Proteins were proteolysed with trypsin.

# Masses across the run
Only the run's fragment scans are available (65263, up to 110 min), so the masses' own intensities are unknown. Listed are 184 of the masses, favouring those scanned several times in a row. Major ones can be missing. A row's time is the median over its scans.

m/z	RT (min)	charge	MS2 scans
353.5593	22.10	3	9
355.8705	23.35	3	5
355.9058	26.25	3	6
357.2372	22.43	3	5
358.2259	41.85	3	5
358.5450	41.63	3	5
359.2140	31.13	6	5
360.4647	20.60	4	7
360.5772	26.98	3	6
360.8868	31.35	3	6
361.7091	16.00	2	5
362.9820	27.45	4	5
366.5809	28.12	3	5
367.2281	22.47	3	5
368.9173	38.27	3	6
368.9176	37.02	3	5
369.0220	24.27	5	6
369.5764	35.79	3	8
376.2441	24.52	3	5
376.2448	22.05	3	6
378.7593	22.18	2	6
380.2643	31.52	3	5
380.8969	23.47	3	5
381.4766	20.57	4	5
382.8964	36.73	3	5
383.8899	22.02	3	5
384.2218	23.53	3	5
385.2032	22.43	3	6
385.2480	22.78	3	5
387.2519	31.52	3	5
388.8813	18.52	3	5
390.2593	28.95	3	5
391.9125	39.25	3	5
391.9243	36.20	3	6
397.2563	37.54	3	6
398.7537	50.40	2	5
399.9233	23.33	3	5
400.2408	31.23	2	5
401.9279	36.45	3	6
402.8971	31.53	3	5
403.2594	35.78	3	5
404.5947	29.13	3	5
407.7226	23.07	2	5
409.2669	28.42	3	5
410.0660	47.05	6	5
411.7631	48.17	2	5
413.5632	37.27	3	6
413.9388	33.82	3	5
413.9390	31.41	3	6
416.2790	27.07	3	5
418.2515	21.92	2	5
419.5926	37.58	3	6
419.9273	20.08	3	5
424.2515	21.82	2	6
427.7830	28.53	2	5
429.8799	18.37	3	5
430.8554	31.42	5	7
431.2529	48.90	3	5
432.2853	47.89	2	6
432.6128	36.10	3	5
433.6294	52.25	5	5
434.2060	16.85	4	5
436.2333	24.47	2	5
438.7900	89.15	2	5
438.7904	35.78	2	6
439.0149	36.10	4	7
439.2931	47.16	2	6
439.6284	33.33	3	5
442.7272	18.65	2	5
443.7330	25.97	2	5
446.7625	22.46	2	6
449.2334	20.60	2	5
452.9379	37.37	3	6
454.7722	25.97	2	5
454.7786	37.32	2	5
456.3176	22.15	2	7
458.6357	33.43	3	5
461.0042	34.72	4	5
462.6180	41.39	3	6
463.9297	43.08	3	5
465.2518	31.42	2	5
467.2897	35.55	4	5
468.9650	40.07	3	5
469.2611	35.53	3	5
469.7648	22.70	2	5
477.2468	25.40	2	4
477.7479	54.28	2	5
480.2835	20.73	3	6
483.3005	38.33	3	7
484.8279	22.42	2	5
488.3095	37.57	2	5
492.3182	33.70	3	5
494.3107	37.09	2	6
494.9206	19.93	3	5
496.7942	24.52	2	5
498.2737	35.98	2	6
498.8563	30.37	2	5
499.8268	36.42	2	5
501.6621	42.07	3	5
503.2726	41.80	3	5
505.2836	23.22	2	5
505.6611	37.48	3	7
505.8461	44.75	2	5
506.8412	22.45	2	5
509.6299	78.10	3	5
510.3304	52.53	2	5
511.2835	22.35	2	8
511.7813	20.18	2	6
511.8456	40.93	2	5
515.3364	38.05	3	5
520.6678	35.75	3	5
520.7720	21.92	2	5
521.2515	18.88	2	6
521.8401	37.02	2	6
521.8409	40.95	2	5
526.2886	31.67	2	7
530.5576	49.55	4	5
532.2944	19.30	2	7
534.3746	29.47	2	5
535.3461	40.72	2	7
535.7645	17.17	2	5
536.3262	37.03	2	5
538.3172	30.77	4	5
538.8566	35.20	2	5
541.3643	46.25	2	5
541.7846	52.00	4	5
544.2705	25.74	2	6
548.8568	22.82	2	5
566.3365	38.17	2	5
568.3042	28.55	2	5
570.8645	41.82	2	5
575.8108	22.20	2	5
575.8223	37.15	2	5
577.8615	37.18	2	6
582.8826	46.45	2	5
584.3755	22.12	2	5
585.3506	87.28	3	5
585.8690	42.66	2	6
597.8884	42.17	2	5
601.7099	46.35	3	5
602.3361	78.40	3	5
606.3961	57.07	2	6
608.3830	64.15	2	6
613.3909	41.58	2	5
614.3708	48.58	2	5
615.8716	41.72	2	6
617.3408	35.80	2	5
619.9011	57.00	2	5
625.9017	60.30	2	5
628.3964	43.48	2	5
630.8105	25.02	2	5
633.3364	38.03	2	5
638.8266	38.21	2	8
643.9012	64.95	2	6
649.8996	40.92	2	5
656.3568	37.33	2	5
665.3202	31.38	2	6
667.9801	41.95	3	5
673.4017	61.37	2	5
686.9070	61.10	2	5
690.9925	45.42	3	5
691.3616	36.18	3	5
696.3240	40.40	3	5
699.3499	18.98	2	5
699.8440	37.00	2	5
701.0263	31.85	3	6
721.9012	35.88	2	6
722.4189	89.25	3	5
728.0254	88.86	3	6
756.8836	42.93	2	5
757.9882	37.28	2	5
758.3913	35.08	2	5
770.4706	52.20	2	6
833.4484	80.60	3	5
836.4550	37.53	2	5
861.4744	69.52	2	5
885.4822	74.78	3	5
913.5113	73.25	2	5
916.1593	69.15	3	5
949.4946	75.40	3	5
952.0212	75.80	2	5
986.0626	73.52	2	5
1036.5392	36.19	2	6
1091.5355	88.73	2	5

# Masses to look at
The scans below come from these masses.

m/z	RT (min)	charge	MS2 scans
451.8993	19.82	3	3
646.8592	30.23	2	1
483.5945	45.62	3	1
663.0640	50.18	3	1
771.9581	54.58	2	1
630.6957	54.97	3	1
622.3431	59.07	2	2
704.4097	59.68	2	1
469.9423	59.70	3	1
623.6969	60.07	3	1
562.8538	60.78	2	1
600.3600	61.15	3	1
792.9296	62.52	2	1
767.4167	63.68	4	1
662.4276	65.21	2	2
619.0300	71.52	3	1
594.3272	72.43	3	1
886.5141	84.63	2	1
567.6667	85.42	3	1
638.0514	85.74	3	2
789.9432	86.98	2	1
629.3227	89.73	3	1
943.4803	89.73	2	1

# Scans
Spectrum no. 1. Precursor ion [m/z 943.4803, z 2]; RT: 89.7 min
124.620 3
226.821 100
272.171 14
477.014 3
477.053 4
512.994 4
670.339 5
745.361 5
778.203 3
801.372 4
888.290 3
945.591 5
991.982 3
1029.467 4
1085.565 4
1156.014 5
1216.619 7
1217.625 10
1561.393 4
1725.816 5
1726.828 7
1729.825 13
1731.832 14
Candidate sequences: {"(tmtpro)-YSDMPMLVMLEPR": "90%"}
Peak annotations:
124.620 3 n/a
226.821 100 n/a
272.171 14 y2+
477.014 3 n/a
477.053 4 n/a
512.994 4 n/a
670.339 5 b3+
745.361 5 n/a
778.203 3 n/a
801.372 4 b4+
888.290 3 n/a
945.591 5 n/a
991.982 3 n/a
1029.467 4 b6+
1085.565 4 n/a
1156.014 5 n/a
1216.619 7 y10+
1217.625 10 y10+ M+1
1561.393 4 n/a
1725.816 5 n/a
1726.828 7 n/a
1729.825 13 n/a
1731.832 14 n/a

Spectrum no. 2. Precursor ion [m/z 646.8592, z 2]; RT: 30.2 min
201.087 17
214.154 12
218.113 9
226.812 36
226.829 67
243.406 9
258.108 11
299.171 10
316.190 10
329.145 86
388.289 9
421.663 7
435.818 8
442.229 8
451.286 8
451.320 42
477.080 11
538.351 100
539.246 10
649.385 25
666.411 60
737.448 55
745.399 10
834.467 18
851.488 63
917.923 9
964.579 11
Candidate sequences: {"AEQINAQSK(tmtpro)": "99%"}
Peak annotations:
201.087 17 b2+
214.154 12 n/a
218.113 9 n/a
226.812 36 n/a
226.829 67 n/a
243.406 9 n/a
258.108 11 int. EQ
299.171 10 int. INA
316.190 10 n/a
329.145 86 b3+
388.289 9 n/a
421.663 7 n/a
435.818 8 n/a
442.229 8 b4+
451.286 8 n/a
451.320 42 y1+
477.080 11 n/a
538.351 100 y2+
539.246 10 b5-NH3+
649.385 25 y3-NH3+
666.411 60 y3+
737.448 55 y4+
745.399 10 n/a
834.467 18 y5-NH3+
851.488 63 y5+
917.923 9 n/a
964.579 11 y6+

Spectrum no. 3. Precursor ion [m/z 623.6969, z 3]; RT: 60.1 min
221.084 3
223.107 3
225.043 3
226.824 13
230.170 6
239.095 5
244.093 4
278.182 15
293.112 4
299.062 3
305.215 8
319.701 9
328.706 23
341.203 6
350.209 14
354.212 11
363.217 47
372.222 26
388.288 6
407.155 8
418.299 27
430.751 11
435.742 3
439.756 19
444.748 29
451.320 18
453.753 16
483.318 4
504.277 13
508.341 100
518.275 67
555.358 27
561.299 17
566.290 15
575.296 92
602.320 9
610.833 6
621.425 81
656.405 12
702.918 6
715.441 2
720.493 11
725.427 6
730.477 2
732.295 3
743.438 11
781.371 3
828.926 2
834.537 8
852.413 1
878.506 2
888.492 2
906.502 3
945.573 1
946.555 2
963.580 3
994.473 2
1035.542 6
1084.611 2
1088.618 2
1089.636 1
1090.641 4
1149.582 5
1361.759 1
Candidate sequences: {"(tmtpro)-IHTSYENVLGK(tmtpro)": "99%"}
Peak annotations:
221.084 3 n/a
223.107 3 n/a
225.043 3 n/a
226.824 13 n/a
230.170 6 n/a
239.095 5 n/a
244.093 4 int. EN
278.182 15 b2++
293.112 4 int. YE
299.062 3 n/a
305.215 8 whole tag
319.701 9 b3-H2O++
328.706 23 b3++
341.203 6 n/a
350.209 14 n/a
354.212 11 n/a
363.217 47 b4-H2O++
372.222 26 b4++
388.288 6 n/a
407.155 8 int. YEN
418.299 27 b1+
430.751 11 n/a
435.742 3 n/a
439.756 19 n/a
444.748 29 b5-H2O++
451.320 18 y1+
453.753 16 b5++
483.318 4 n/a
504.277 13 n/a
508.341 100 y2+
518.275 67 b6++
555.358 27 b2+
561.299 17 n/a
566.290 15 b7-H2O++
575.296 92 b7++
602.320 9 n/a
610.833 6 n/a
621.425 81 y3+
656.405 12 b3+
702.918 6 n/a
715.441 2 a4+
720.493 11 y4+
725.427 6 b4-H2O+
730.477 2 n/a
732.295 3 n/a
743.438 11 b4+
781.371 3 n/a
828.926 2 n/a
834.537 8 y5+
852.413 1 n/a
878.506 2 a5+
888.492 2 b5-H2O+
906.502 3 b5+
945.573 1 y6-H2O+
946.555 2 y6-NH3+
963.580 3 y6+
994.473 2 n/a
1035.542 6 b6+
1084.611 2 n/a
1088.618 2 n/a
1089.636 1 n/a
1090.641 4 n/a
1149.582 5 b7+
1361.759 1 n/a

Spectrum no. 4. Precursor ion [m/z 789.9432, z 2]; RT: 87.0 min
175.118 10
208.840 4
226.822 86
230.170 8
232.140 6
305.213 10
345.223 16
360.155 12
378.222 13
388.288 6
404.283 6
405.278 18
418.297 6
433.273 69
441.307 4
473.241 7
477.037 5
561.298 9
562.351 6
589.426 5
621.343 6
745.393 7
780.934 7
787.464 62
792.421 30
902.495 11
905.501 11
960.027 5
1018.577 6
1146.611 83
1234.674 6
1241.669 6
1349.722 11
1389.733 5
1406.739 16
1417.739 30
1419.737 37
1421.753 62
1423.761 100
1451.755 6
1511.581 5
Candidate sequences: {"(tmtpro)-QPFDLLSEIGR": "99%"}
Peak annotations:
175.118 10 y1+
208.840 4 n/a
226.822 86 n/a
230.170 8 n/a
232.140 6 y2+
305.213 10 whole tag
345.223 16 y3+
360.155 12 int. PFD
378.222 13 n/a
388.288 6 n/a
404.283 6 n/a
405.278 18 a1+
418.297 6 n/a
433.273 69 b1+
441.307 4 n/a
473.241 7 int. PFDL
477.037 5 n/a
561.298 9 y5+
562.351 6 n/a
589.426 5 n/a
621.343 6 n/a
745.393 7 n/a
780.934 7 prec-H2O++
787.464 62 y7+
792.421 30 b4+
902.495 11 y8+
905.501 11 b5+
960.027 5 n/a
1018.577 6 b6+
1146.611 83 y10+
1234.674 6 b8+
1241.669 6 n/a
1349.722 11 n/a
1389.733 5 n/a
1406.739 16 n/a
1417.739 30 n/a
1419.737 37 n/a
1421.753 62 n/a
1423.761 100 n/a
1451.755 6 n/a
1511.581 5 n/a

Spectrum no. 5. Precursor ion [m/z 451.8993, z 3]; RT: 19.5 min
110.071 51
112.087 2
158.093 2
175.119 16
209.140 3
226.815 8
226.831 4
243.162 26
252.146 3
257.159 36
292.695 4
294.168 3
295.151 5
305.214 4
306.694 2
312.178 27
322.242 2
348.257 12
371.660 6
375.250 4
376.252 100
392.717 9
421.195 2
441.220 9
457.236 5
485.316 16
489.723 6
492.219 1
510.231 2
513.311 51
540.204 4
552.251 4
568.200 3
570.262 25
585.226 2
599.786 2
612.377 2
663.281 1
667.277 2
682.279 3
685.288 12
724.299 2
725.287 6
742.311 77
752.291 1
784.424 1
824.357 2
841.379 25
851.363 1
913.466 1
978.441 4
Candidate sequences: {"(tmtpro)-AHVGDEEHR": "99%"}
Peak annotations:
110.071 51 immonium H
112.087 2 immonium R-NH3
158.093 2 y1-NH3+
175.119 16 y1+
209.140 3 n/a
226.815 8 n/a
226.831 4 n/a
243.162 26 n/a
252.146 3 n/a
257.159 36 b2++
292.695 4 n/a
294.168 3 y2-H2O+
295.151 5 y2-NH3+
305.214 4 whole tag
306.694 2 b3++
312.178 27 y2+
322.242 2 n/a
348.257 12 a1+
371.660 6 y6++
375.250 4 n/a
376.252 100 b1+
392.717 9 b5++
421.195 2 y7++
441.220 9 y3+
457.236 5 b6++
485.316 16 a2+
489.723 6 y8++
492.219 1 n/a
510.231 2 n/a
513.311 51 b2+
540.204 4 n/a
552.251 4 y4-H2O+
568.200 3 n/a
570.262 25 y4+
585.226 2 n/a
599.786 2 n/a
612.377 2 b3+
663.281 1 n/a
667.277 2 y5-H2O+
682.279 3 n/a
685.288 12 y5+
724.299 2 y6-H2O+
725.287 6 y6-NH3+
742.311 77 y6+
752.291 1 n/a
784.424 1 b5+
824.357 2 y7-NH3+
841.379 25 y7+
851.363 1 n/a
913.466 1 b6+
978.441 4 y8+

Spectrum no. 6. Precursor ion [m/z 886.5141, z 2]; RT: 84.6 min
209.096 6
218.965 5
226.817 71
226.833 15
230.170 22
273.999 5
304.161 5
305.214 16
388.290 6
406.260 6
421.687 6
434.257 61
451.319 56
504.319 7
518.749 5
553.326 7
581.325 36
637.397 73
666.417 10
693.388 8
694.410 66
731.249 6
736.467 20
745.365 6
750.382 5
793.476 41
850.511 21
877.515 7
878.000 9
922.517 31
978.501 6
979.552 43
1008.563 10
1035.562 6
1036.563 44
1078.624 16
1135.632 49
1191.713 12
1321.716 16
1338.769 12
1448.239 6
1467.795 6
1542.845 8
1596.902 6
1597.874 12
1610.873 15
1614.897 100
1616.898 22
Candidate sequences: {"(tmtpro)-EFLVENVWK(tmtpro)": "99%"}
Peak annotations:
209.096 6 n/a
218.965 5 n/a
226.817 71 n/a
226.833 15 n/a
230.170 22 n/a
273.999 5 n/a
304.161 5 n/a
305.214 16 whole tag
388.290 6 n/a
406.260 6 a1+
421.687 6 n/a
434.257 61 b1+
451.319 56 y1+
504.319 7 n/a
518.749 5 n/a
553.326 7 a2+
581.325 36 b2+
637.397 73 y2+
666.417 10 a3+
693.388 8 n/a
694.410 66 b3+
731.249 6 n/a
736.467 20 y3+
745.365 6 n/a
750.382 5 n/a
793.476 41 b4+
850.511 21 y4+
877.515 7 prec-H2O++
878.000 9 prec-NH3++
922.517 31 b5+
978.501 6 n/a
979.552 43 y5+
1008.563 10 a6+
1035.562 6 n/a
1036.563 44 b6+
1078.624 16 y6+
1135.632 49 b7+
1191.713 12 y7+
1321.716 16 b8+
1338.769 12 y8+
1448.239 6 n/a
1467.795 6 n/a
1542.845 8 n/a
1596.902 6 n/a
1597.874 12 n/a
1610.873 15 n/a
1614.897 100 n/a
1616.898 22 n/a

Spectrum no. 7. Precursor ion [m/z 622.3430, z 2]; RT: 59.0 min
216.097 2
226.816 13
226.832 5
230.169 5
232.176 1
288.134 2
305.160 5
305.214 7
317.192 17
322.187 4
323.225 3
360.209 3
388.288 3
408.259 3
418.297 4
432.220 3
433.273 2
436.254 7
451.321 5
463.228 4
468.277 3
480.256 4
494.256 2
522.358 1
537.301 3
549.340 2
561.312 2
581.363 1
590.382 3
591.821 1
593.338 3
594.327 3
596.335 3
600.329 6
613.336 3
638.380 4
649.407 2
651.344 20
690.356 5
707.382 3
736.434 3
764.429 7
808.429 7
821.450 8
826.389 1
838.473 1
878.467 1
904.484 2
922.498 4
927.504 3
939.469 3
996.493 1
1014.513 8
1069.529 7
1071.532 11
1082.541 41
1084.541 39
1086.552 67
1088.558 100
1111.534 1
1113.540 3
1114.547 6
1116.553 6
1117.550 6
Candidate sequences: {"(tmtpro)-MTNIGTFR": "99%"}
Peak annotations:
216.097 2 n/a
226.816 13 n/a
226.832 5 n/a
230.169 5 n/a
232.176 1 n/a
288.134 2 n/a
305.160 5 y2-NH3+
305.214 7 whole tag
317.192 17 n/a
322.187 4 y2+
323.225 3 n/a
360.209 3 n/a
388.288 3 n/a
408.259 3 a1+
418.297 4 n/a
432.220 3 n/a
433.273 2 n/a
436.254 7 b1+
451.321 5 n/a
463.228 4 y4-NH3+
468.277 3 n/a
480.256 4 y4+
494.256 2 n/a
522.358 1 n/a
537.301 3 b2+
549.340 2 n/a
561.312 2 n/a
581.363 1 n/a
590.382 3 n/a
591.821 1 n/a
593.338 3 y5+
594.327 3 n/a
596.335 3 n/a
600.329 6 n/a
613.336 3 prec-H2O++
638.380 4 n/a
649.407 2 n/a
651.344 20 b3+
690.356 5 y6-NH3+
707.382 3 y6+
736.434 3 a4+
764.429 7 b4+
808.429 7 y7+
821.450 8 b5+
826.389 1 n/a
838.473 1 n/a
878.467 1 n/a
904.484 2 b6-H2O+
922.498 4 b6+
927.504 3 n/a
939.469 3 n/a
996.493 1 n/a
1014.513 8 n/a
1069.529 7 n/a
1071.532 11 n/a
1082.541 41 n/a
1084.541 39 n/a
1086.552 67 n/a
1088.558 100 n/a
1111.534 1 n/a
1113.540 3 n/a
1114.547 6 n/a
1116.553 6 n/a
1117.550 6 n/a

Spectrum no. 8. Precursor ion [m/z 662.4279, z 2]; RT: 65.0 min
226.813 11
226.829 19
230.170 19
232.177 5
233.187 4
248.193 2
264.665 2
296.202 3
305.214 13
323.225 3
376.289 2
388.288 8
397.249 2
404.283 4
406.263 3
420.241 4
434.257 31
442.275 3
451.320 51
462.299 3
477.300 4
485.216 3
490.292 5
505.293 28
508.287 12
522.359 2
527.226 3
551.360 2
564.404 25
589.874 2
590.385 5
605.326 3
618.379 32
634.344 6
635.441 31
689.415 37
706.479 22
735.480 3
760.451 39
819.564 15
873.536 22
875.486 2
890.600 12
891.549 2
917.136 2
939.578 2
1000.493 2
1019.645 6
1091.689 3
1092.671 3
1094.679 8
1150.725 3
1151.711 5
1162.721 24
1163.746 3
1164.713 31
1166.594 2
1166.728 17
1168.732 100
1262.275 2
Candidate sequences: {"(tmtpro)-EALAALK(tmtpro)": "90%", "(tmtpro)-EAIAALK(tmtpro)": "5%"}
Peak annotations, assuming the first:
226.813 11 n/a
226.829 19 n/a
230.170 19 n/a
232.177 5 n/a
233.187 4 n/a
248.193 2 n/a
264.665 2 n/a
296.202 3 n/a
305.214 13 whole tag
323.225 3 n/a
376.289 2 n/a
388.288 8 n/a
397.249 2 n/a
404.283 4 n/a
406.263 3 a1+
420.241 4 n/a
434.257 31 b1+
442.275 3 n/a
451.320 51 y1+
462.299 3 n/a
477.300 4 a2+
485.216 3 n/a
490.292 5 n/a
505.293 28 b2+
508.287 12 n/a
522.359 2 n/a
527.226 3 n/a
551.360 2 n/a
564.404 25 y2+
589.874 2 n/a
590.385 5 a3+
605.326 3 n/a
618.379 32 b3+
634.344 6 n/a
635.441 31 y3+
689.415 37 b4+
706.479 22 y4+
735.480 3 n/a
760.451 39 b5+
819.564 15 y5+
873.536 22 b6+
875.486 2 n/a
890.600 12 y6+
891.549 2 n/a
917.136 2 n/a
939.578 2 n/a
1000.493 2 n/a
1019.645 6 n/a
1091.689 3 n/a
1092.671 3 n/a
1094.679 8 n/a
1150.725 3 n/a
1151.711 5 n/a
1162.721 24 n/a
1163.746 3 n/a
1164.713 31 n/a
1166.594 2 n/a
1166.728 17 n/a
1168.732 100 n/a
1262.275 2 n/a

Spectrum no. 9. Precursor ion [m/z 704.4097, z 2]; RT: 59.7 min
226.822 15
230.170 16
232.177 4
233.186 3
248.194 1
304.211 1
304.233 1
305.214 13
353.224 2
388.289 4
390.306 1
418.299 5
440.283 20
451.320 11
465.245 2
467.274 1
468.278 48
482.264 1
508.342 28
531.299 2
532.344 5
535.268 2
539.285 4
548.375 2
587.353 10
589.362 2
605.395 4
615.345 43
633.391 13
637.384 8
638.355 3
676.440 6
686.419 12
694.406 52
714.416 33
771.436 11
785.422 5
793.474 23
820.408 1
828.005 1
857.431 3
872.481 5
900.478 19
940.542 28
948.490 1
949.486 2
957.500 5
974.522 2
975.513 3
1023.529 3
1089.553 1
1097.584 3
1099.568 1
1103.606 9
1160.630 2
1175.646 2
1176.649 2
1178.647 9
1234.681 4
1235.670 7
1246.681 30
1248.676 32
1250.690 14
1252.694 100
Candidate sequences: {"(tmtpro)-YFVGEGK(tmtpro)": "99%"}
Peak annotations:
226.822 15 n/a
230.170 16 n/a
232.177 4 n/a
233.186 3 n/a
248.194 1 n/a
304.211 1 n/a
304.233 1 n/a
305.214 13 whole tag
353.224 2 n/a
388.289 4 n/a
390.306 1 n/a
418.299 5 n/a
440.283 20 a1+
451.320 11 y1+
465.245 2 n/a
467.274 1 n/a
468.278 48 b1+
482.264 1 n/a
508.342 28 y2+
531.299 2 n/a
532.344 5 n/a
535.268 2 n/a
539.285 4 n/a
548.375 2 n/a
587.353 10 a2+
589.362 2 n/a
605.395 4 n/a
615.345 43 b2+
633.391 13 n/a
637.384 8 y3+
638.355 3 n/a
676.440 6 n/a
686.419 12 a3+
694.406 52 y4+
714.416 33 b3+
771.436 11 b4+
785.422 5 n/a
793.474 23 y5+
820.408 1 n/a
828.005 1 n/a
857.431 3 n/a
872.481 5 a5+
900.478 19 b5+
940.542 28 y6+
948.490 1 n/a
949.486 2 n/a
957.500 5 b6+
974.522 2 n/a
975.513 3 n/a
1023.529 3 n/a
1089.553 1 n/a
1097.584 3 n/a
1099.568 1 n/a
1103.606 9 n/a
1160.630 2 n/a
1175.646 2 n/a
1176.649 2 n/a
1178.647 9 n/a
1234.681 4 n/a
1235.670 7 n/a
1246.681 30 n/a
1248.676 32 n/a
1250.690 14 n/a
1252.694 100 n/a

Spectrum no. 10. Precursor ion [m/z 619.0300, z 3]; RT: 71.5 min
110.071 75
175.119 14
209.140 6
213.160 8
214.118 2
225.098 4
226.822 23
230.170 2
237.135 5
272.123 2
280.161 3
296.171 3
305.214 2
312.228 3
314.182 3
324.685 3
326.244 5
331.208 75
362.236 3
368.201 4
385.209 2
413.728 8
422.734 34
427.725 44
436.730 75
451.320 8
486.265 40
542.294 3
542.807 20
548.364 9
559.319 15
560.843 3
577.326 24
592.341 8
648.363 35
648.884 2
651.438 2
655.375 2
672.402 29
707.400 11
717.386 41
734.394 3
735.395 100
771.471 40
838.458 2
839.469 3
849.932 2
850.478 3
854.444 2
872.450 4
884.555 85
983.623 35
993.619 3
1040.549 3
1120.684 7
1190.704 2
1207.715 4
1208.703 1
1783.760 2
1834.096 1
Candidate sequences: {"(tmtpro)-GTNASHVLVLIDGVR": "99%"}
Peak annotations:
110.071 75 immonium H
175.119 14 y1+
209.140 6 int. HV-CO
213.160 8 int. VL
214.118 2 n/a
225.098 4 int. SH
226.822 23 n/a
230.170 2 n/a
237.135 5 int. HV
272.123 2 int. DGV
280.161 3 y5++
296.171 3 n/a
305.214 2 whole tag
312.228 3 int. VLV
314.182 3 y3-NH3+
324.685 3 n/a
326.244 5 int. LVL
331.208 75 y3+
362.236 3 b1+
368.201 4 n/a
385.209 2 int. IDGV
413.728 8 n/a
422.734 34 n/a
427.725 44 b6-H2O++
436.730 75 b6++
451.320 8 n/a
486.265 40 b7++
542.294 3 y5-NH3+
542.807 20 b8++
548.364 9 n/a
559.319 15 y5+
560.843 3 y10++
577.326 24 b3+
592.341 8 b9++
648.363 35 b4+
648.884 2 b10++
651.438 2 n/a
655.375 2 y6-NH3+
672.402 29 y6+
707.400 11 a5+
717.386 41 b5-H2O+
734.394 3 n/a
735.395 100 b5+
771.471 40 y7+
838.458 2 n/a
839.469 3 n/a
849.932 2 n/a
850.478 3 n/a
854.444 2 b6-H2O+
872.450 4 b6+
884.555 85 y8+
983.623 35 y9+
993.619 3 n/a
1040.549 3 n/a
1120.684 7 y10+
1190.704 2 n/a
1207.715 4 y11+
1208.703 1 n/a
1783.760 2 n/a
1834.096 1 n/a

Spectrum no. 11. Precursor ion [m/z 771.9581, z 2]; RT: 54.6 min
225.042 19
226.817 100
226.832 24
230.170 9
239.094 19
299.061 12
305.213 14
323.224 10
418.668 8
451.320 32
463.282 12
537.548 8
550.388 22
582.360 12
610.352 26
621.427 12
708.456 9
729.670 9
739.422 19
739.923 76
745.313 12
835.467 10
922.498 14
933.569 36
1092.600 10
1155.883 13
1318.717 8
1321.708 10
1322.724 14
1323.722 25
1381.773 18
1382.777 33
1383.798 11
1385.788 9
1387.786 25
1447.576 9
Candidate sequences: {"(tmtpro)-GTFPQSAVK(tmtpro)": "99%"}
Peak annotations:
225.042 19 n/a
226.817 100 n/a
226.832 24 n/a
230.170 9 n/a
239.094 19 n/a
299.061 12 n/a
305.213 14 whole tag
323.224 10 n/a
418.668 8 n/a
451.320 32 y1+
463.282 12 b2+
537.548 8 n/a
550.388 22 y2+
582.360 12 a3+
610.352 26 b3+
621.427 12 y3+
708.456 9 y4+
729.670 9 n/a
739.422 19 n/a
739.923 76 n/a
745.313 12 n/a
835.467 10 b5+
922.498 14 b6+
933.569 36 y6+
1092.600 10 b8+
1155.883 13 n/a
1318.717 8 n/a
1321.708 10 n/a
1322.724 14 n/a
1323.722 25 n/a
1381.773 18 n/a
1382.777 33 n/a
1383.798 11 n/a
1385.788 9 n/a
1387.786 25 n/a
1447.576 9 n/a

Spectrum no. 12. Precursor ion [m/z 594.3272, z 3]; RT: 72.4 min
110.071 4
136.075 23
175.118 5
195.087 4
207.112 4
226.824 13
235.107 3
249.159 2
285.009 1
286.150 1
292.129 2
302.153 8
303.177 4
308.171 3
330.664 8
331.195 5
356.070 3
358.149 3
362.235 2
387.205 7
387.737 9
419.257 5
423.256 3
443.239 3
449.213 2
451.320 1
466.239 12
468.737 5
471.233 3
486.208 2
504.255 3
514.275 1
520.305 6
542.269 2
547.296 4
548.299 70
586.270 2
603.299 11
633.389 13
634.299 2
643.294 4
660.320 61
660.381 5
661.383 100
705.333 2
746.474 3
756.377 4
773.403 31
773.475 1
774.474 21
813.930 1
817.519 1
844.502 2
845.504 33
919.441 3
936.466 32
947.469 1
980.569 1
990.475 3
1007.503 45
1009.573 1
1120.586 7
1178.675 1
Candidate sequences: {"(tmtpro)-GGELIAYLGHYQR": "99%"}
Peak annotations:
110.071 4 immonium H
136.075 23 immonium Y
175.118 5 y1+
195.087 4 int. GH
207.112 4 int. AY-CO
226.824 13 n/a
235.107 3 int. AY
249.159 2 n/a
285.009 1 n/a
286.150 1 y2-NH3+
292.129 2 int. YQ
302.153 8 y4++
303.177 4 y2+
308.171 3 int. LGH
330.664 8 y5++
331.195 5 n/a
356.070 3 n/a
358.149 3 int. GHY
362.235 2 b1+
387.205 7 y6++
387.737 9 n/a
419.257 5 b2+
423.256 3 n/a
443.239 3 n/a
449.213 2 y3-NH3+
451.320 1 n/a
466.239 12 y3+
468.737 5 y7++
471.233 3 int. YLGH
486.208 2 int. GHYQ
504.255 3 y8++
514.275 1 n/a
520.305 6 a3+
542.269 2 n/a
547.296 4 n/a
548.299 70 b3+
586.270 2 y4-NH3+
603.299 11 y4+
633.389 13 a4+
634.299 2 n/a
643.294 4 y5-NH3+
660.320 61 y5+
660.381 5 n/a
661.383 100 b4+
705.333 2 n/a
746.474 3 n/a
756.377 4 y6-NH3+
773.403 31 y6+
773.475 1 n/a
774.474 21 n/a
813.930 1 n/a
817.519 1 n/a
844.502 2 n/a
845.504 33 b6+
919.441 3 y7-NH3+
936.466 32 y7+
947.469 1 n/a
980.569 1 n/a
990.475 3 y8-NH3+
1007.503 45 y8+
1009.573 1 n/a
1120.586 7 y9+
1178.675 1 b9+

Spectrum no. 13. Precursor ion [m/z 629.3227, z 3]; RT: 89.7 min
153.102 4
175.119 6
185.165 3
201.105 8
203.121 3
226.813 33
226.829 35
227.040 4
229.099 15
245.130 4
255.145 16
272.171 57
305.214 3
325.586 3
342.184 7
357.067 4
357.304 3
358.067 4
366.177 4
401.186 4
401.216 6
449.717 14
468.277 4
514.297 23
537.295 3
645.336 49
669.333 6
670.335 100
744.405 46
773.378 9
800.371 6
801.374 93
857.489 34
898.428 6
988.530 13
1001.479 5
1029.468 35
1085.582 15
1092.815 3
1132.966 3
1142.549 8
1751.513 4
The same neutral mass as scan 1, in a different charge state and at about the same time. Shared peaks include scan 1's b3+, b4+, b6+ and y2+.
Candidate sequences: {"(tmtpro)-YSDMPMLVMLEPR": "99%"}
Peak annotations:
153.102 4 n/a
175.119 6 y1+
185.165 3 n/a
201.105 8 int. MP-CO
203.121 3 n/a
226.813 33 n/a
226.829 35 n/a
227.040 4 n/a
229.099 15 int. MP
245.130 4 int. ML
255.145 16 y2-NH3+
272.171 57 y2+
305.214 3 whole tag
325.586 3 n/a
342.184 7 int. PML
357.067 4 n/a
357.304 3 n/a
358.067 4 n/a
366.177 4 n/a
401.186 4 n/a
401.216 6 y3+
449.717 14 n/a
468.277 4 b1+
514.297 23 y4+
537.295 3 b2-H2O+
645.336 49 y5+
669.333 6 n/a
670.335 100 b3+
744.405 46 y6+
773.378 9 a4+
800.371 6 n/a
801.374 93 b4+
857.489 34 y7+
898.428 6 b5+
988.530 13 y8+
1001.479 5 a6+
1029.468 35 b6+
1085.582 15 y9+
1092.815 3 n/a
1132.966 3 n/a
1142.549 8 b7+
1751.513 4 n/a

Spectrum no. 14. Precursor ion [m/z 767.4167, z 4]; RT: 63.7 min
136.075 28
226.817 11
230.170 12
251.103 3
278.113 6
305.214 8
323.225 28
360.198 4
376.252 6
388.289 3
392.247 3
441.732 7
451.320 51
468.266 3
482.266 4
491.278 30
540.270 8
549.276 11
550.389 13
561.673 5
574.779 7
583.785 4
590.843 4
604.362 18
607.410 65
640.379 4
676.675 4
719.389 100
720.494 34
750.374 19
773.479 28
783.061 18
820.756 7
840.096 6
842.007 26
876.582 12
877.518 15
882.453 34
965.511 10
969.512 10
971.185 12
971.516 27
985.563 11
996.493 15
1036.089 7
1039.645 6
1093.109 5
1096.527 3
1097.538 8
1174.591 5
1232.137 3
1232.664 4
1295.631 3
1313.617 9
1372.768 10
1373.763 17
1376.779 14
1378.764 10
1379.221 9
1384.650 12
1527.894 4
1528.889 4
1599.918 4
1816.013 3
Candidate sequences: {"(tmtpro)-ADLDTSLM(ox)VAQQVEAYLGTMRK(tmtpro) as its M+2 isotope": "50%", "(tmtpro)-ADLDTSLMVAQQVEAYLGTM(ox)RK(tmtpro) as its M+2 isotope": "5%", "something else": "45%"}
Peak annotations, assuming the first:
136.075 28 immonium Y
226.817 11 n/a
230.170 12 n/a
251.103 3 n/a
278.113 6 n/a
305.214 8 whole tag
323.225 28 n/a
360.198 4 int. LM(ox)V
376.252 6 b1+
388.289 3 n/a
392.247 3 n/a
441.732 7 n/a
451.320 51 y1+
468.266 3 n/a
482.266 4 n/a
491.278 30 b2+
540.270 8 n/a
549.276 11 n/a
550.389 13 n/a
561.673 5 n/a
574.779 7 n/a
583.785 4 n/a
590.843 4 n/a
604.362 18 b3+
607.410 65 n/a
640.379 4 n/a
676.675 4 n/a
719.389 100 b4+
720.494 34 n/a
750.374 19 n/a
773.479 28 n/a
783.061 18 n/a
820.756 7 n/a
840.096 6 n/a
842.007 26 n/a
876.582 12 n/a
877.518 15 n/a
882.453 34 n/a
965.511 10 n/a
969.512 10 n/a
971.185 12 n/a
971.516 27 n/a
985.563 11 n/a
996.493 15 n/a
1036.089 7 n/a
1039.645 6 n/a
1093.109 5 n/a
1096.527 3 n/a
1097.538 8 n/a
1174.591 5 n/a
1232.137 3 n/a
1232.664 4 n/a
1295.631 3 n/a
1313.617 9 n/a
1372.768 10 y9+
1373.763 17 y9+ M+1
1376.779 14 n/a
1378.764 10 n/a
1379.221 9 n/a
1384.650 12 n/a
1527.894 4 n/a
1528.889 4 n/a
1599.918 4 n/a
1816.013 3 n/a

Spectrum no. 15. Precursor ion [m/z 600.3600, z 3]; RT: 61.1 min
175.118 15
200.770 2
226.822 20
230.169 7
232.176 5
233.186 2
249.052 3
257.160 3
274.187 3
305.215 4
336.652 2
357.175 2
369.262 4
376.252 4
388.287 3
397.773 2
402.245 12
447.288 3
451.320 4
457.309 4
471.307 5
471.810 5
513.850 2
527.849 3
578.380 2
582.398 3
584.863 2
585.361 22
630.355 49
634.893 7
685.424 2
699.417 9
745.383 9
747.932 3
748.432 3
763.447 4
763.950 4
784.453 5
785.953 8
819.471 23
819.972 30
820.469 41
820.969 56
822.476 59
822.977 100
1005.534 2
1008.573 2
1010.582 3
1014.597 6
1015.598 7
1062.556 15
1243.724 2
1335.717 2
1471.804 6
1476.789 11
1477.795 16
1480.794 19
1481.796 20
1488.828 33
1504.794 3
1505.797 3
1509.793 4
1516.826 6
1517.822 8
Candidate sequences: {"(tmtpro)-K(tmtpro)GFIDVEQVR": "99%"}
Peak annotations:
175.118 15 y1+
200.770 2 n/a
226.822 20 n/a
230.169 7 n/a
232.176 5 n/a
233.186 2 n/a
249.052 3 n/a
257.160 3 y2-NH3+
274.187 3 y2+
305.215 4 whole tag
336.652 2 n/a
357.175 2 int. VEQ
369.262 4 b1++
376.252 4 n/a
388.287 3 n/a
397.773 2 b2++
402.245 12 y3+
447.288 3 n/a
451.320 4 n/a
457.309 4 n/a
471.307 5 b3++
471.810 5 b3++ M+1
513.850 2 n/a
527.849 3 b4++
578.380 2 n/a
582.398 3 n/a
584.863 2 n/a
585.361 22 b5++
630.355 49 y5+
634.893 7 b6++
685.424 2 n/a
699.417 9 b7++
745.383 9 y6+
747.932 3 n/a
748.432 3 n/a
763.447 4 b8++
763.950 4 b8++ M+1
784.453 5 n/a
785.953 8 n/a
819.471 23 n/a
819.972 30 n/a
820.469 41 n/a
820.969 56 n/a
822.476 59 n/a
822.977 100 n/a
1005.534 2 y8+
1008.573 2 n/a
1010.582 3 n/a
1014.597 6 n/a
1015.598 7 n/a
1062.556 15 y9+
1243.724 2 n/a
1335.717 2 n/a
1471.804 6 n/a
1476.789 11 n/a
1477.795 16 n/a
1480.794 19 n/a
1481.796 20 n/a
1488.828 33 n/a
1504.794 3 n/a
1505.797 3 n/a
1509.793 4 n/a
1516.826 6 n/a
1517.822 8 n/a

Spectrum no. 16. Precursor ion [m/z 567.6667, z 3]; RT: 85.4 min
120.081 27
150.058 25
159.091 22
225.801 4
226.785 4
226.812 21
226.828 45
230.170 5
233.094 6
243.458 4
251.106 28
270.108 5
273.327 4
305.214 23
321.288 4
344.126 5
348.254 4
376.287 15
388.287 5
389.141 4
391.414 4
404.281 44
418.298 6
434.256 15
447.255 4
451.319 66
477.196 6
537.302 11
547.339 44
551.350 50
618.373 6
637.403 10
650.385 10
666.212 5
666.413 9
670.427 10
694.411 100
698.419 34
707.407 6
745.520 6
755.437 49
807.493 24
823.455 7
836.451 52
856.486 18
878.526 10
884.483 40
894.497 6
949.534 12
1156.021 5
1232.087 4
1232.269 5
Candidate sequences: {"(tmtpro)-ELFLAEGWK(tmtpro)": "99%"}
Peak annotations:
120.081 27 immonium F
150.058 25 n/a
159.091 22 immonium W
225.801 4 n/a
226.785 4 n/a
226.812 21 n/a
226.828 45 n/a
230.170 5 n/a
233.094 6 n/a
243.458 4 n/a
251.106 28 n/a
270.108 5 n/a
273.327 4 n/a
305.214 23 whole tag
321.288 4 n/a
344.126 5 n/a
348.254 4 n/a
376.287 15 n/a
388.287 5 n/a
389.141 4 n/a
391.414 4 n/a
404.281 44 n/a
418.298 6 n/a
434.256 15 b1+
447.255 4 n/a
451.319 66 y1+
477.196 6 n/a
537.302 11 n/a
547.339 44 b2+
551.350 50 n/a
618.373 6 n/a
637.403 10 y2+
650.385 10 n/a
666.212 5 n/a
666.413 9 a3+
670.427 10 n/a
694.411 100 b3+
698.419 34 n/a
707.407 6 n/a
745.520 6 n/a
755.437 49 n/a
807.493 24 b4+
823.455 7 y4+
836.451 52 n/a
856.486 18 n/a
878.526 10 b5+
884.483 40 n/a
894.497 6 y5+
949.534 12 n/a
1156.021 5 n/a
1232.087 4 n/a
1232.269 5 n/a

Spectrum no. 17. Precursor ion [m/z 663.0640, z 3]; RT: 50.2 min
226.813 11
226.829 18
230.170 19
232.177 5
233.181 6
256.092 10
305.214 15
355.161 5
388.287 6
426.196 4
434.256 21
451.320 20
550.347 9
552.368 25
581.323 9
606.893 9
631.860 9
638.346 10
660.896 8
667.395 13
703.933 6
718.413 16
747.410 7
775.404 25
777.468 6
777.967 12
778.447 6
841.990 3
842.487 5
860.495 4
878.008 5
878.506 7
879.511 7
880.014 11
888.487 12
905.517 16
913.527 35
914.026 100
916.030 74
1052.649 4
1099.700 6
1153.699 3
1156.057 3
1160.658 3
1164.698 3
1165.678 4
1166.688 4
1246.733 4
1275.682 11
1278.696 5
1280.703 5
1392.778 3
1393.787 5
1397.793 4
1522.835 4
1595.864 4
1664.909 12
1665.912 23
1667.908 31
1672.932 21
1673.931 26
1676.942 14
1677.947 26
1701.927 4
Candidate sequences: {"(tmtpro)-EFGHIK(tmtpro)DTK(tmtpro)": "99%"}
Peak annotations:
226.813 11 n/a
226.829 18 n/a
230.170 19 n/a
232.177 5 n/a
233.181 6 n/a
256.092 10 n/a
305.214 15 whole tag
355.161 5 n/a
388.287 6 n/a
426.196 4 n/a
434.256 21 b1+
451.320 20 y1+
550.347 9 y4++
552.368 25 y2+
581.323 9 b2+
606.893 9 y5++
631.860 9 n/a
638.346 10 b3+
660.896 8 b6++
667.395 13 y3+
703.933 6 y7++
718.413 16 b7++
747.410 7 a4+
775.404 25 b4+
777.468 6 y8++
777.967 12 y8++ M+1
778.447 6 n/a
841.990 3 n/a
842.487 5 n/a
860.495 4 a5+
878.008 5 n/a
878.506 7 n/a
879.511 7 n/a
880.014 11 n/a
888.487 12 b5+
905.517 16 n/a
913.527 35 n/a
914.026 100 n/a
916.030 74 n/a
1052.649 4 n/a
1099.700 6 y4+
1153.699 3 n/a
1156.057 3 n/a
1160.658 3 n/a
1164.698 3 n/a
1165.678 4 n/a
1166.688 4 n/a
1246.733 4 n/a
1275.682 11 n/a
1278.696 5 n/a
1280.703 5 n/a
1392.778 3 n/a
1393.787 5 n/a
1397.793 4 n/a
1522.835 4 n/a
1595.864 4 n/a
1664.909 12 n/a
1665.912 23 n/a
1667.908 31 n/a
1672.932 21 n/a
1673.931 26 n/a
1676.942 14 n/a
1677.947 26 n/a
1701.927 4 n/a

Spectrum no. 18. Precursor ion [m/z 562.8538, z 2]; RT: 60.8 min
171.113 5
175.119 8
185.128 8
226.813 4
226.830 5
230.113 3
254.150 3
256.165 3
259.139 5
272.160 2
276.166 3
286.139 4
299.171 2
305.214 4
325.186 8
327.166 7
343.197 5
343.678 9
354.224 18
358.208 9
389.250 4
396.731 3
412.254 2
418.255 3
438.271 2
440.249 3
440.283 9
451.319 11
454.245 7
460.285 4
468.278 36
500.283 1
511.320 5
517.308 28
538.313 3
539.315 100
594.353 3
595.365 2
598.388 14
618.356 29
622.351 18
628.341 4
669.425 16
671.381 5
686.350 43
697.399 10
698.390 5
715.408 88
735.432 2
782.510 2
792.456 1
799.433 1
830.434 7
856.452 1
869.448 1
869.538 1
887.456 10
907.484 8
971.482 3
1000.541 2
Candidate sequences: {"LAASIAFK(tmtpro)": "90%"}
Peak annotations:
171.113 5 n/a
175.119 8 n/a
185.128 8 b2+
226.813 4 n/a
226.830 5 n/a
230.113 3 n/a
254.150 3 n/a
256.165 3 b3+
259.139 5 n/a
272.160 2 n/a
276.166 3 n/a
286.139 4 n/a
299.171 2 n/a
305.214 4 whole tag
325.186 8 b4-H2O+
327.166 7 n/a
343.197 5 b4+
343.678 9 n/a
354.224 18 n/a
358.208 9 n/a
389.250 4 n/a
396.731 3 n/a
412.254 2 n/a
418.255 3 n/a
438.271 2 b5-H2O+
440.249 3 n/a
440.283 9 n/a
451.319 11 y1+
454.245 7 n/a
460.285 4 n/a
468.278 36 n/a
500.283 1 n/a
511.320 5 n/a
517.308 28 n/a
538.313 3 n/a
539.315 100 n/a
594.353 3 n/a
595.365 2 n/a
598.388 14 y2+
618.356 29 n/a
622.351 18 n/a
628.341 4 n/a
669.425 16 y3+
671.381 5 n/a
686.350 43 n/a
697.399 10 n/a
698.390 5 n/a
715.408 88 n/a
735.432 2 n/a
782.510 2 y4+
792.456 1 n/a
799.433 1 n/a
830.434 7 n/a
856.452 1 n/a
869.448 1 n/a
869.538 1 y5+
887.456 10 n/a
907.484 8 n/a
971.482 3 n/a
1000.541 2 n/a

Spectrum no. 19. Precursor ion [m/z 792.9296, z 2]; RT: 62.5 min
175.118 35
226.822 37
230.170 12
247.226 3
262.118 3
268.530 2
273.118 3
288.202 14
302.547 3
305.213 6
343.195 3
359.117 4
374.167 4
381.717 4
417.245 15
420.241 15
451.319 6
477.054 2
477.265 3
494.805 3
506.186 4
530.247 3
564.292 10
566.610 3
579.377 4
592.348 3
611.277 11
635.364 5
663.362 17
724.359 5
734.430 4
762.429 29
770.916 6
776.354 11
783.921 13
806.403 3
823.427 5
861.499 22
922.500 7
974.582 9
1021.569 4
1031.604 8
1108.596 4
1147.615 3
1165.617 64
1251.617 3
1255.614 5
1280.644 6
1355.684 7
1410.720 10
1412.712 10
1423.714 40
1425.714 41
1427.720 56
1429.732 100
Candidate sequences: {"(tmtpro)-DGSVVVLGYTDR": "99%"}
Peak annotations:
175.118 35 y1+
226.822 37 n/a
230.170 12 n/a
247.226 3 n/a
262.118 3 n/a
268.530 2 n/a
273.118 3 y2-NH3+
288.202 14 n/a
302.547 3 n/a
305.213 6 whole tag
343.195 3 int. GSVV
359.117 4 n/a
374.167 4 y3-NH3+
381.717 4 n/a
417.245 15 n/a
420.241 15 b1+
451.319 6 n/a
477.054 2 n/a
477.265 3 b2+
494.805 3 n/a
506.186 4 n/a
530.247 3 n/a
564.292 10 b3+
566.610 3 n/a
579.377 4 n/a
592.348 3 n/a
611.277 11 y5+
635.364 5 a4+
663.362 17 b4+
724.359 5 y6+
734.430 4 a5+
762.429 29 b5+
770.916 6 n/a
776.354 11 n/a
783.921 13 prec-H2O++
806.403 3 y7-NH3+
823.427 5 y7+
861.499 22 b6+
922.500 7 y8+
974.582 9 b7+
1021.569 4 y9+
1031.604 8 b8+
1108.596 4 y10+
1147.615 3 y11-H2O+
1165.617 64 y11+
1251.617 3 n/a
1255.614 5 n/a
1280.644 6 n/a
1355.684 7 n/a
1410.720 10 n/a
1412.712 10 n/a
1423.714 40 n/a
1425.714 41 n/a
1427.720 56 n/a
1429.732 100 n/a

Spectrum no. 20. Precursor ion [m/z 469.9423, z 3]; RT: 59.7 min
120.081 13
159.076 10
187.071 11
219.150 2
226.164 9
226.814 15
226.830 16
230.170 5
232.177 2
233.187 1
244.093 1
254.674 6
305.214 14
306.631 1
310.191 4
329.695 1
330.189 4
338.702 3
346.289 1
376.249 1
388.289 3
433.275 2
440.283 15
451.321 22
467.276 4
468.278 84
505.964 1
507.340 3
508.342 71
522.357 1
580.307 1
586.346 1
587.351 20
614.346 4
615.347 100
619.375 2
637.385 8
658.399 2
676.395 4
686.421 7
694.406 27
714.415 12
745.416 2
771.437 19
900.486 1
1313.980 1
The same neutral mass as scan 9, at another charge and at about the same time. The peaks in common include scan 9's b2+, b3+, b4+, b5+, y1+, y2+, y3+ and y4+.
Candidate sequences: {"(tmtpro)-YFVGEGK(tmtpro)": "99%"}
Peak annotations:
120.081 13 immonium F
159.076 10 int. GE-CO
187.071 11 int. GE
219.150 2 n/a
226.164 9 y1++
226.814 15 n/a
226.830 16 n/a
230.170 5 n/a
232.177 2 n/a
233.187 1 n/a
244.093 1 int. GEG
254.674 6 y2++
305.214 14 whole tag
306.631 1 n/a
310.191 4 y3-H2O++
329.695 1 n/a
330.189 4 n/a
338.702 3 y4-H2O++
346.289 1 n/a
376.249 1 n/a
388.289 3 n/a
433.275 2 n/a
440.283 15 a1+
451.321 22 y1+
467.276 4 n/a
468.278 84 b1+
505.964 1 n/a
507.340 3 n/a
508.342 71 y2+
522.357 1 n/a
580.307 1 n/a
586.346 1 n/a
587.351 20 a2+
614.346 4 n/a
615.347 100 b2+
619.375 2 y3-H2O+
637.385 8 y3+
658.399 2 n/a
676.395 4 y4-H2O+
686.421 7 a3+
694.406 27 y4+
714.415 12 b3+
745.416 2 n/a
771.437 19 b4+
900.486 1 b5+
1313.980 1 n/a

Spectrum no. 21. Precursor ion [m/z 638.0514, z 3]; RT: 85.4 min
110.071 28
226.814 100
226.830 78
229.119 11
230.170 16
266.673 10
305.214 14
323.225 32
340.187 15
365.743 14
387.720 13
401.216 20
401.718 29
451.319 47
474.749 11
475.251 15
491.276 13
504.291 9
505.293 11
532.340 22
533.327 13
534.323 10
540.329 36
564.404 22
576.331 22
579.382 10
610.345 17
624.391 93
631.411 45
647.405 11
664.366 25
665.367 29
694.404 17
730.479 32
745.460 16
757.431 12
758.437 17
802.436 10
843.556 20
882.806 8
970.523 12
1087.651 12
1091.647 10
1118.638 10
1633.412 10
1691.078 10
Candidate sequences: {"(tmtpro)-VQVVLVEFDQK(tmtpro)": "99%"}
Peak annotations:
110.071 28 n/a
226.814 100 n/a
226.830 78 n/a
229.119 11 n/a
230.170 16 n/a
266.673 10 n/a
305.214 14 whole tag
323.225 32 n/a
340.187 15 n/a
365.743 14 n/a
387.720 13 n/a
401.216 20 n/a
401.718 29 n/a
451.319 47 y1+
474.749 11 n/a
475.251 15 n/a
491.276 13 n/a
504.291 9 n/a
505.293 11 n/a
532.340 22 b2+
533.327 13 n/a
534.323 10 n/a
540.329 36 n/a
564.404 22 n/a
576.331 22 n/a
579.382 10 y2+
610.345 17 n/a
624.391 93 n/a
631.411 45 b3+
647.405 11 n/a
664.366 25 n/a
665.367 29 n/a
694.404 17 y3+
730.479 32 b4+
745.460 16 n/a
757.431 12 n/a
758.437 17 n/a
802.436 10 n/a
843.556 20 b5+
882.806 8 n/a
970.523 12 y5+
1087.651 12 n/a
1091.647 10 n/a
1118.638 10 n/a
1633.412 10 n/a
1691.078 10 n/a

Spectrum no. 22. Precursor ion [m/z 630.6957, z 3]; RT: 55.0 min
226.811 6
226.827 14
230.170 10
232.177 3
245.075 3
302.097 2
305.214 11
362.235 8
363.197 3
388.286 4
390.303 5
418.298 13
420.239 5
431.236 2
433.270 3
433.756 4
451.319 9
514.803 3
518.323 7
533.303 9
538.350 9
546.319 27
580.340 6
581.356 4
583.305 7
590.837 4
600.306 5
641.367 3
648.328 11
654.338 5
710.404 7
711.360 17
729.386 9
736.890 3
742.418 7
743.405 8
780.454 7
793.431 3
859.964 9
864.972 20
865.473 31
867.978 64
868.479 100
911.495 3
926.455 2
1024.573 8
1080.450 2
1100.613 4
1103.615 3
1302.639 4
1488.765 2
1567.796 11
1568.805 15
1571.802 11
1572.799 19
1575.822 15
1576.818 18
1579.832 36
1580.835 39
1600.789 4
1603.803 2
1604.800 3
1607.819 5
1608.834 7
Candidate sequences: {"(tmtpro)-IYQ(deam)RPFGGQSK(tmtpro)": "80%", "something else": "20%"}
Peak annotations:
226.811 6 n/a
226.827 14 n/a
230.170 10 n/a
232.177 3 n/a
245.075 3 n/a
302.097 2 n/a
305.214 11 whole tag
362.235 8 n/a
363.197 3 n/a
388.286 4 n/a
390.303 5 a1+
418.298 13 b1+
420.239 5 n/a
431.236 2 n/a
433.270 3 n/a
433.756 4 b4++
451.319 9 y1+
514.803 3 n/a
518.323 7 n/a
533.303 9 n/a
538.350 9 y2+
546.319 27 n/a
580.340 6 n/a
581.356 4 b2+
583.305 7 n/a
590.837 4 y8++
600.306 5 n/a
641.367 3 n/a
648.328 11 n/a
654.338 5 n/a
710.404 7 b3+
711.360 17 n/a
729.386 9 n/a
736.890 3 y10++
742.418 7 n/a
743.405 8 n/a
780.454 7 y5+
793.431 3 n/a
859.964 9 n/a
864.972 20 n/a
865.473 31 n/a
867.978 64 n/a
868.479 100 n/a
911.495 3 n/a
926.455 2 n/a
1024.573 8 y7+
1080.450 2 n/a
1100.613 4 n/a
1103.615 3 n/a
1302.639 4 n/a
1488.765 2 n/a
1567.796 11 n/a
1568.805 15 n/a
1571.802 11 n/a
1572.799 19 n/a
1575.822 15 n/a
1576.818 18 n/a
1579.832 36 n/a
1580.835 39 n/a
1600.789 4 n/a
1603.803 2 n/a
1604.800 3 n/a
1607.819 5 n/a
1608.834 7 n/a

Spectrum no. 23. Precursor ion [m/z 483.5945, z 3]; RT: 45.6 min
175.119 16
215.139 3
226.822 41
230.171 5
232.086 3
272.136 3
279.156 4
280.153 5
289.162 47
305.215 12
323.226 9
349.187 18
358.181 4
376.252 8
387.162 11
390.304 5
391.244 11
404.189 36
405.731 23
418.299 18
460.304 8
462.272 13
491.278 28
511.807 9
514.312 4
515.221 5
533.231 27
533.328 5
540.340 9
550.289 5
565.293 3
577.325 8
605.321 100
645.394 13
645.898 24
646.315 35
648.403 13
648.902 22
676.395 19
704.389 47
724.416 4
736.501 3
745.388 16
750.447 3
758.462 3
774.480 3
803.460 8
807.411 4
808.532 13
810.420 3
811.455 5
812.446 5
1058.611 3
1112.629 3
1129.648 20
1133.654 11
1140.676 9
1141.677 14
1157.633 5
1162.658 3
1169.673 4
Candidate sequences: {"(tmtpro)-ADNVVLEN(deam)GGR": "99%"}
Peak annotations:
175.119 16 y1+
215.139 3 n/a
226.822 41 n/a
230.171 5 n/a
232.086 3 n/a
272.136 3 y3-NH3+
279.156 4 n/a
280.153 5 n/a
289.162 47 y3+
305.215 12 whole tag
323.226 9 n/a
349.187 18 n/a
358.181 4 n/a
376.252 8 b1+
387.162 11 y4-NH3+
390.304 5 n/a
391.244 11 n/a
404.189 36 y4+
405.731 23 n/a
418.299 18 n/a
460.304 8 n/a
462.272 13 n/a
491.278 28 b2+
511.807 9 n/a
514.312 4 n/a
515.221 5 y5-H2O+
533.231 27 y5+
533.328 5 n/a
540.340 9 n/a
550.289 5 n/a
565.293 3 n/a
577.325 8 a3+
605.321 100 b3+
645.394 13 n/a
645.898 24 n/a
646.315 35 y6+
648.403 13 n/a
648.902 22 n/a
676.395 19 a4+
704.389 47 b4+
724.416 4 n/a
736.501 3 n/a
745.388 16 y7+
750.447 3 n/a
758.462 3 n/a
774.480 3 n/a
803.460 8 b5+
807.411 4 n/a
808.532 13 n/a
810.420 3 n/a
811.455 5 n/a
812.446 5 n/a
1058.611 3 n/a
1112.629 3 n/a
1129.648 20 n/a
1133.654 11 n/a
1140.676 9 n/a
1141.677 14 n/a
1157.633 5 n/a
1162.658 3 n/a
1169.673 4 n/a

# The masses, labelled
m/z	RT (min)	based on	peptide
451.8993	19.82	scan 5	(tmtpro)-AHVGDEEHR
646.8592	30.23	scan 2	AEQINAQSK(tmtpro)
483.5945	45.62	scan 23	(tmtpro)-ADNVVLEN(deam)GGR
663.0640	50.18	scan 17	(tmtpro)-EFGHIK(tmtpro)DTK(tmtpro)
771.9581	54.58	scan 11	(tmtpro)-GTFPQSAVK(tmtpro)
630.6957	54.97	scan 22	(tmtpro)-IYQ(deam)RPFGGQSK(tmtpro) (uncertain)
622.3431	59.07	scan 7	(tmtpro)-MTNIGTFR
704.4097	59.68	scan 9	(tmtpro)-YFVGEGK(tmtpro)
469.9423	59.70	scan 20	(tmtpro)-YFVGEGK(tmtpro)
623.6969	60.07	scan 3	(tmtpro)-IHTSYENVLGK(tmtpro)
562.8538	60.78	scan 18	LAASIAFK(tmtpro)
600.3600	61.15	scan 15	(tmtpro)-K(tmtpro)GFIDVEQVR
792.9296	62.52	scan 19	(tmtpro)-DGSVVVLGYTDR
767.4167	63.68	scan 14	(tmtpro)-ADLDTSLM(ox)VAQQVEAYLGTMRK(tmtpro) as its M+2 isotope (only a guess)
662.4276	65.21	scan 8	(tmtpro)-EALAALK(tmtpro)
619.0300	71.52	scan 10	(tmtpro)-GTNASHVLVLIDGVR
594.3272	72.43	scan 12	(tmtpro)-GGELIAYLGHYQR
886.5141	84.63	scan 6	(tmtpro)-EFLVENVWK(tmtpro)
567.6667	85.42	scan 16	(tmtpro)-ELFLAEGWK(tmtpro)
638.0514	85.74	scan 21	(tmtpro)-VQVVLVEFDQK(tmtpro)
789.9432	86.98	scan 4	(tmtpro)-QPFDLLSEIGR
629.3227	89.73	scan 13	(tmtpro)-YSDMPMLVMLEPR
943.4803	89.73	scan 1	(tmtpro)-YSDMPMLVMLEPR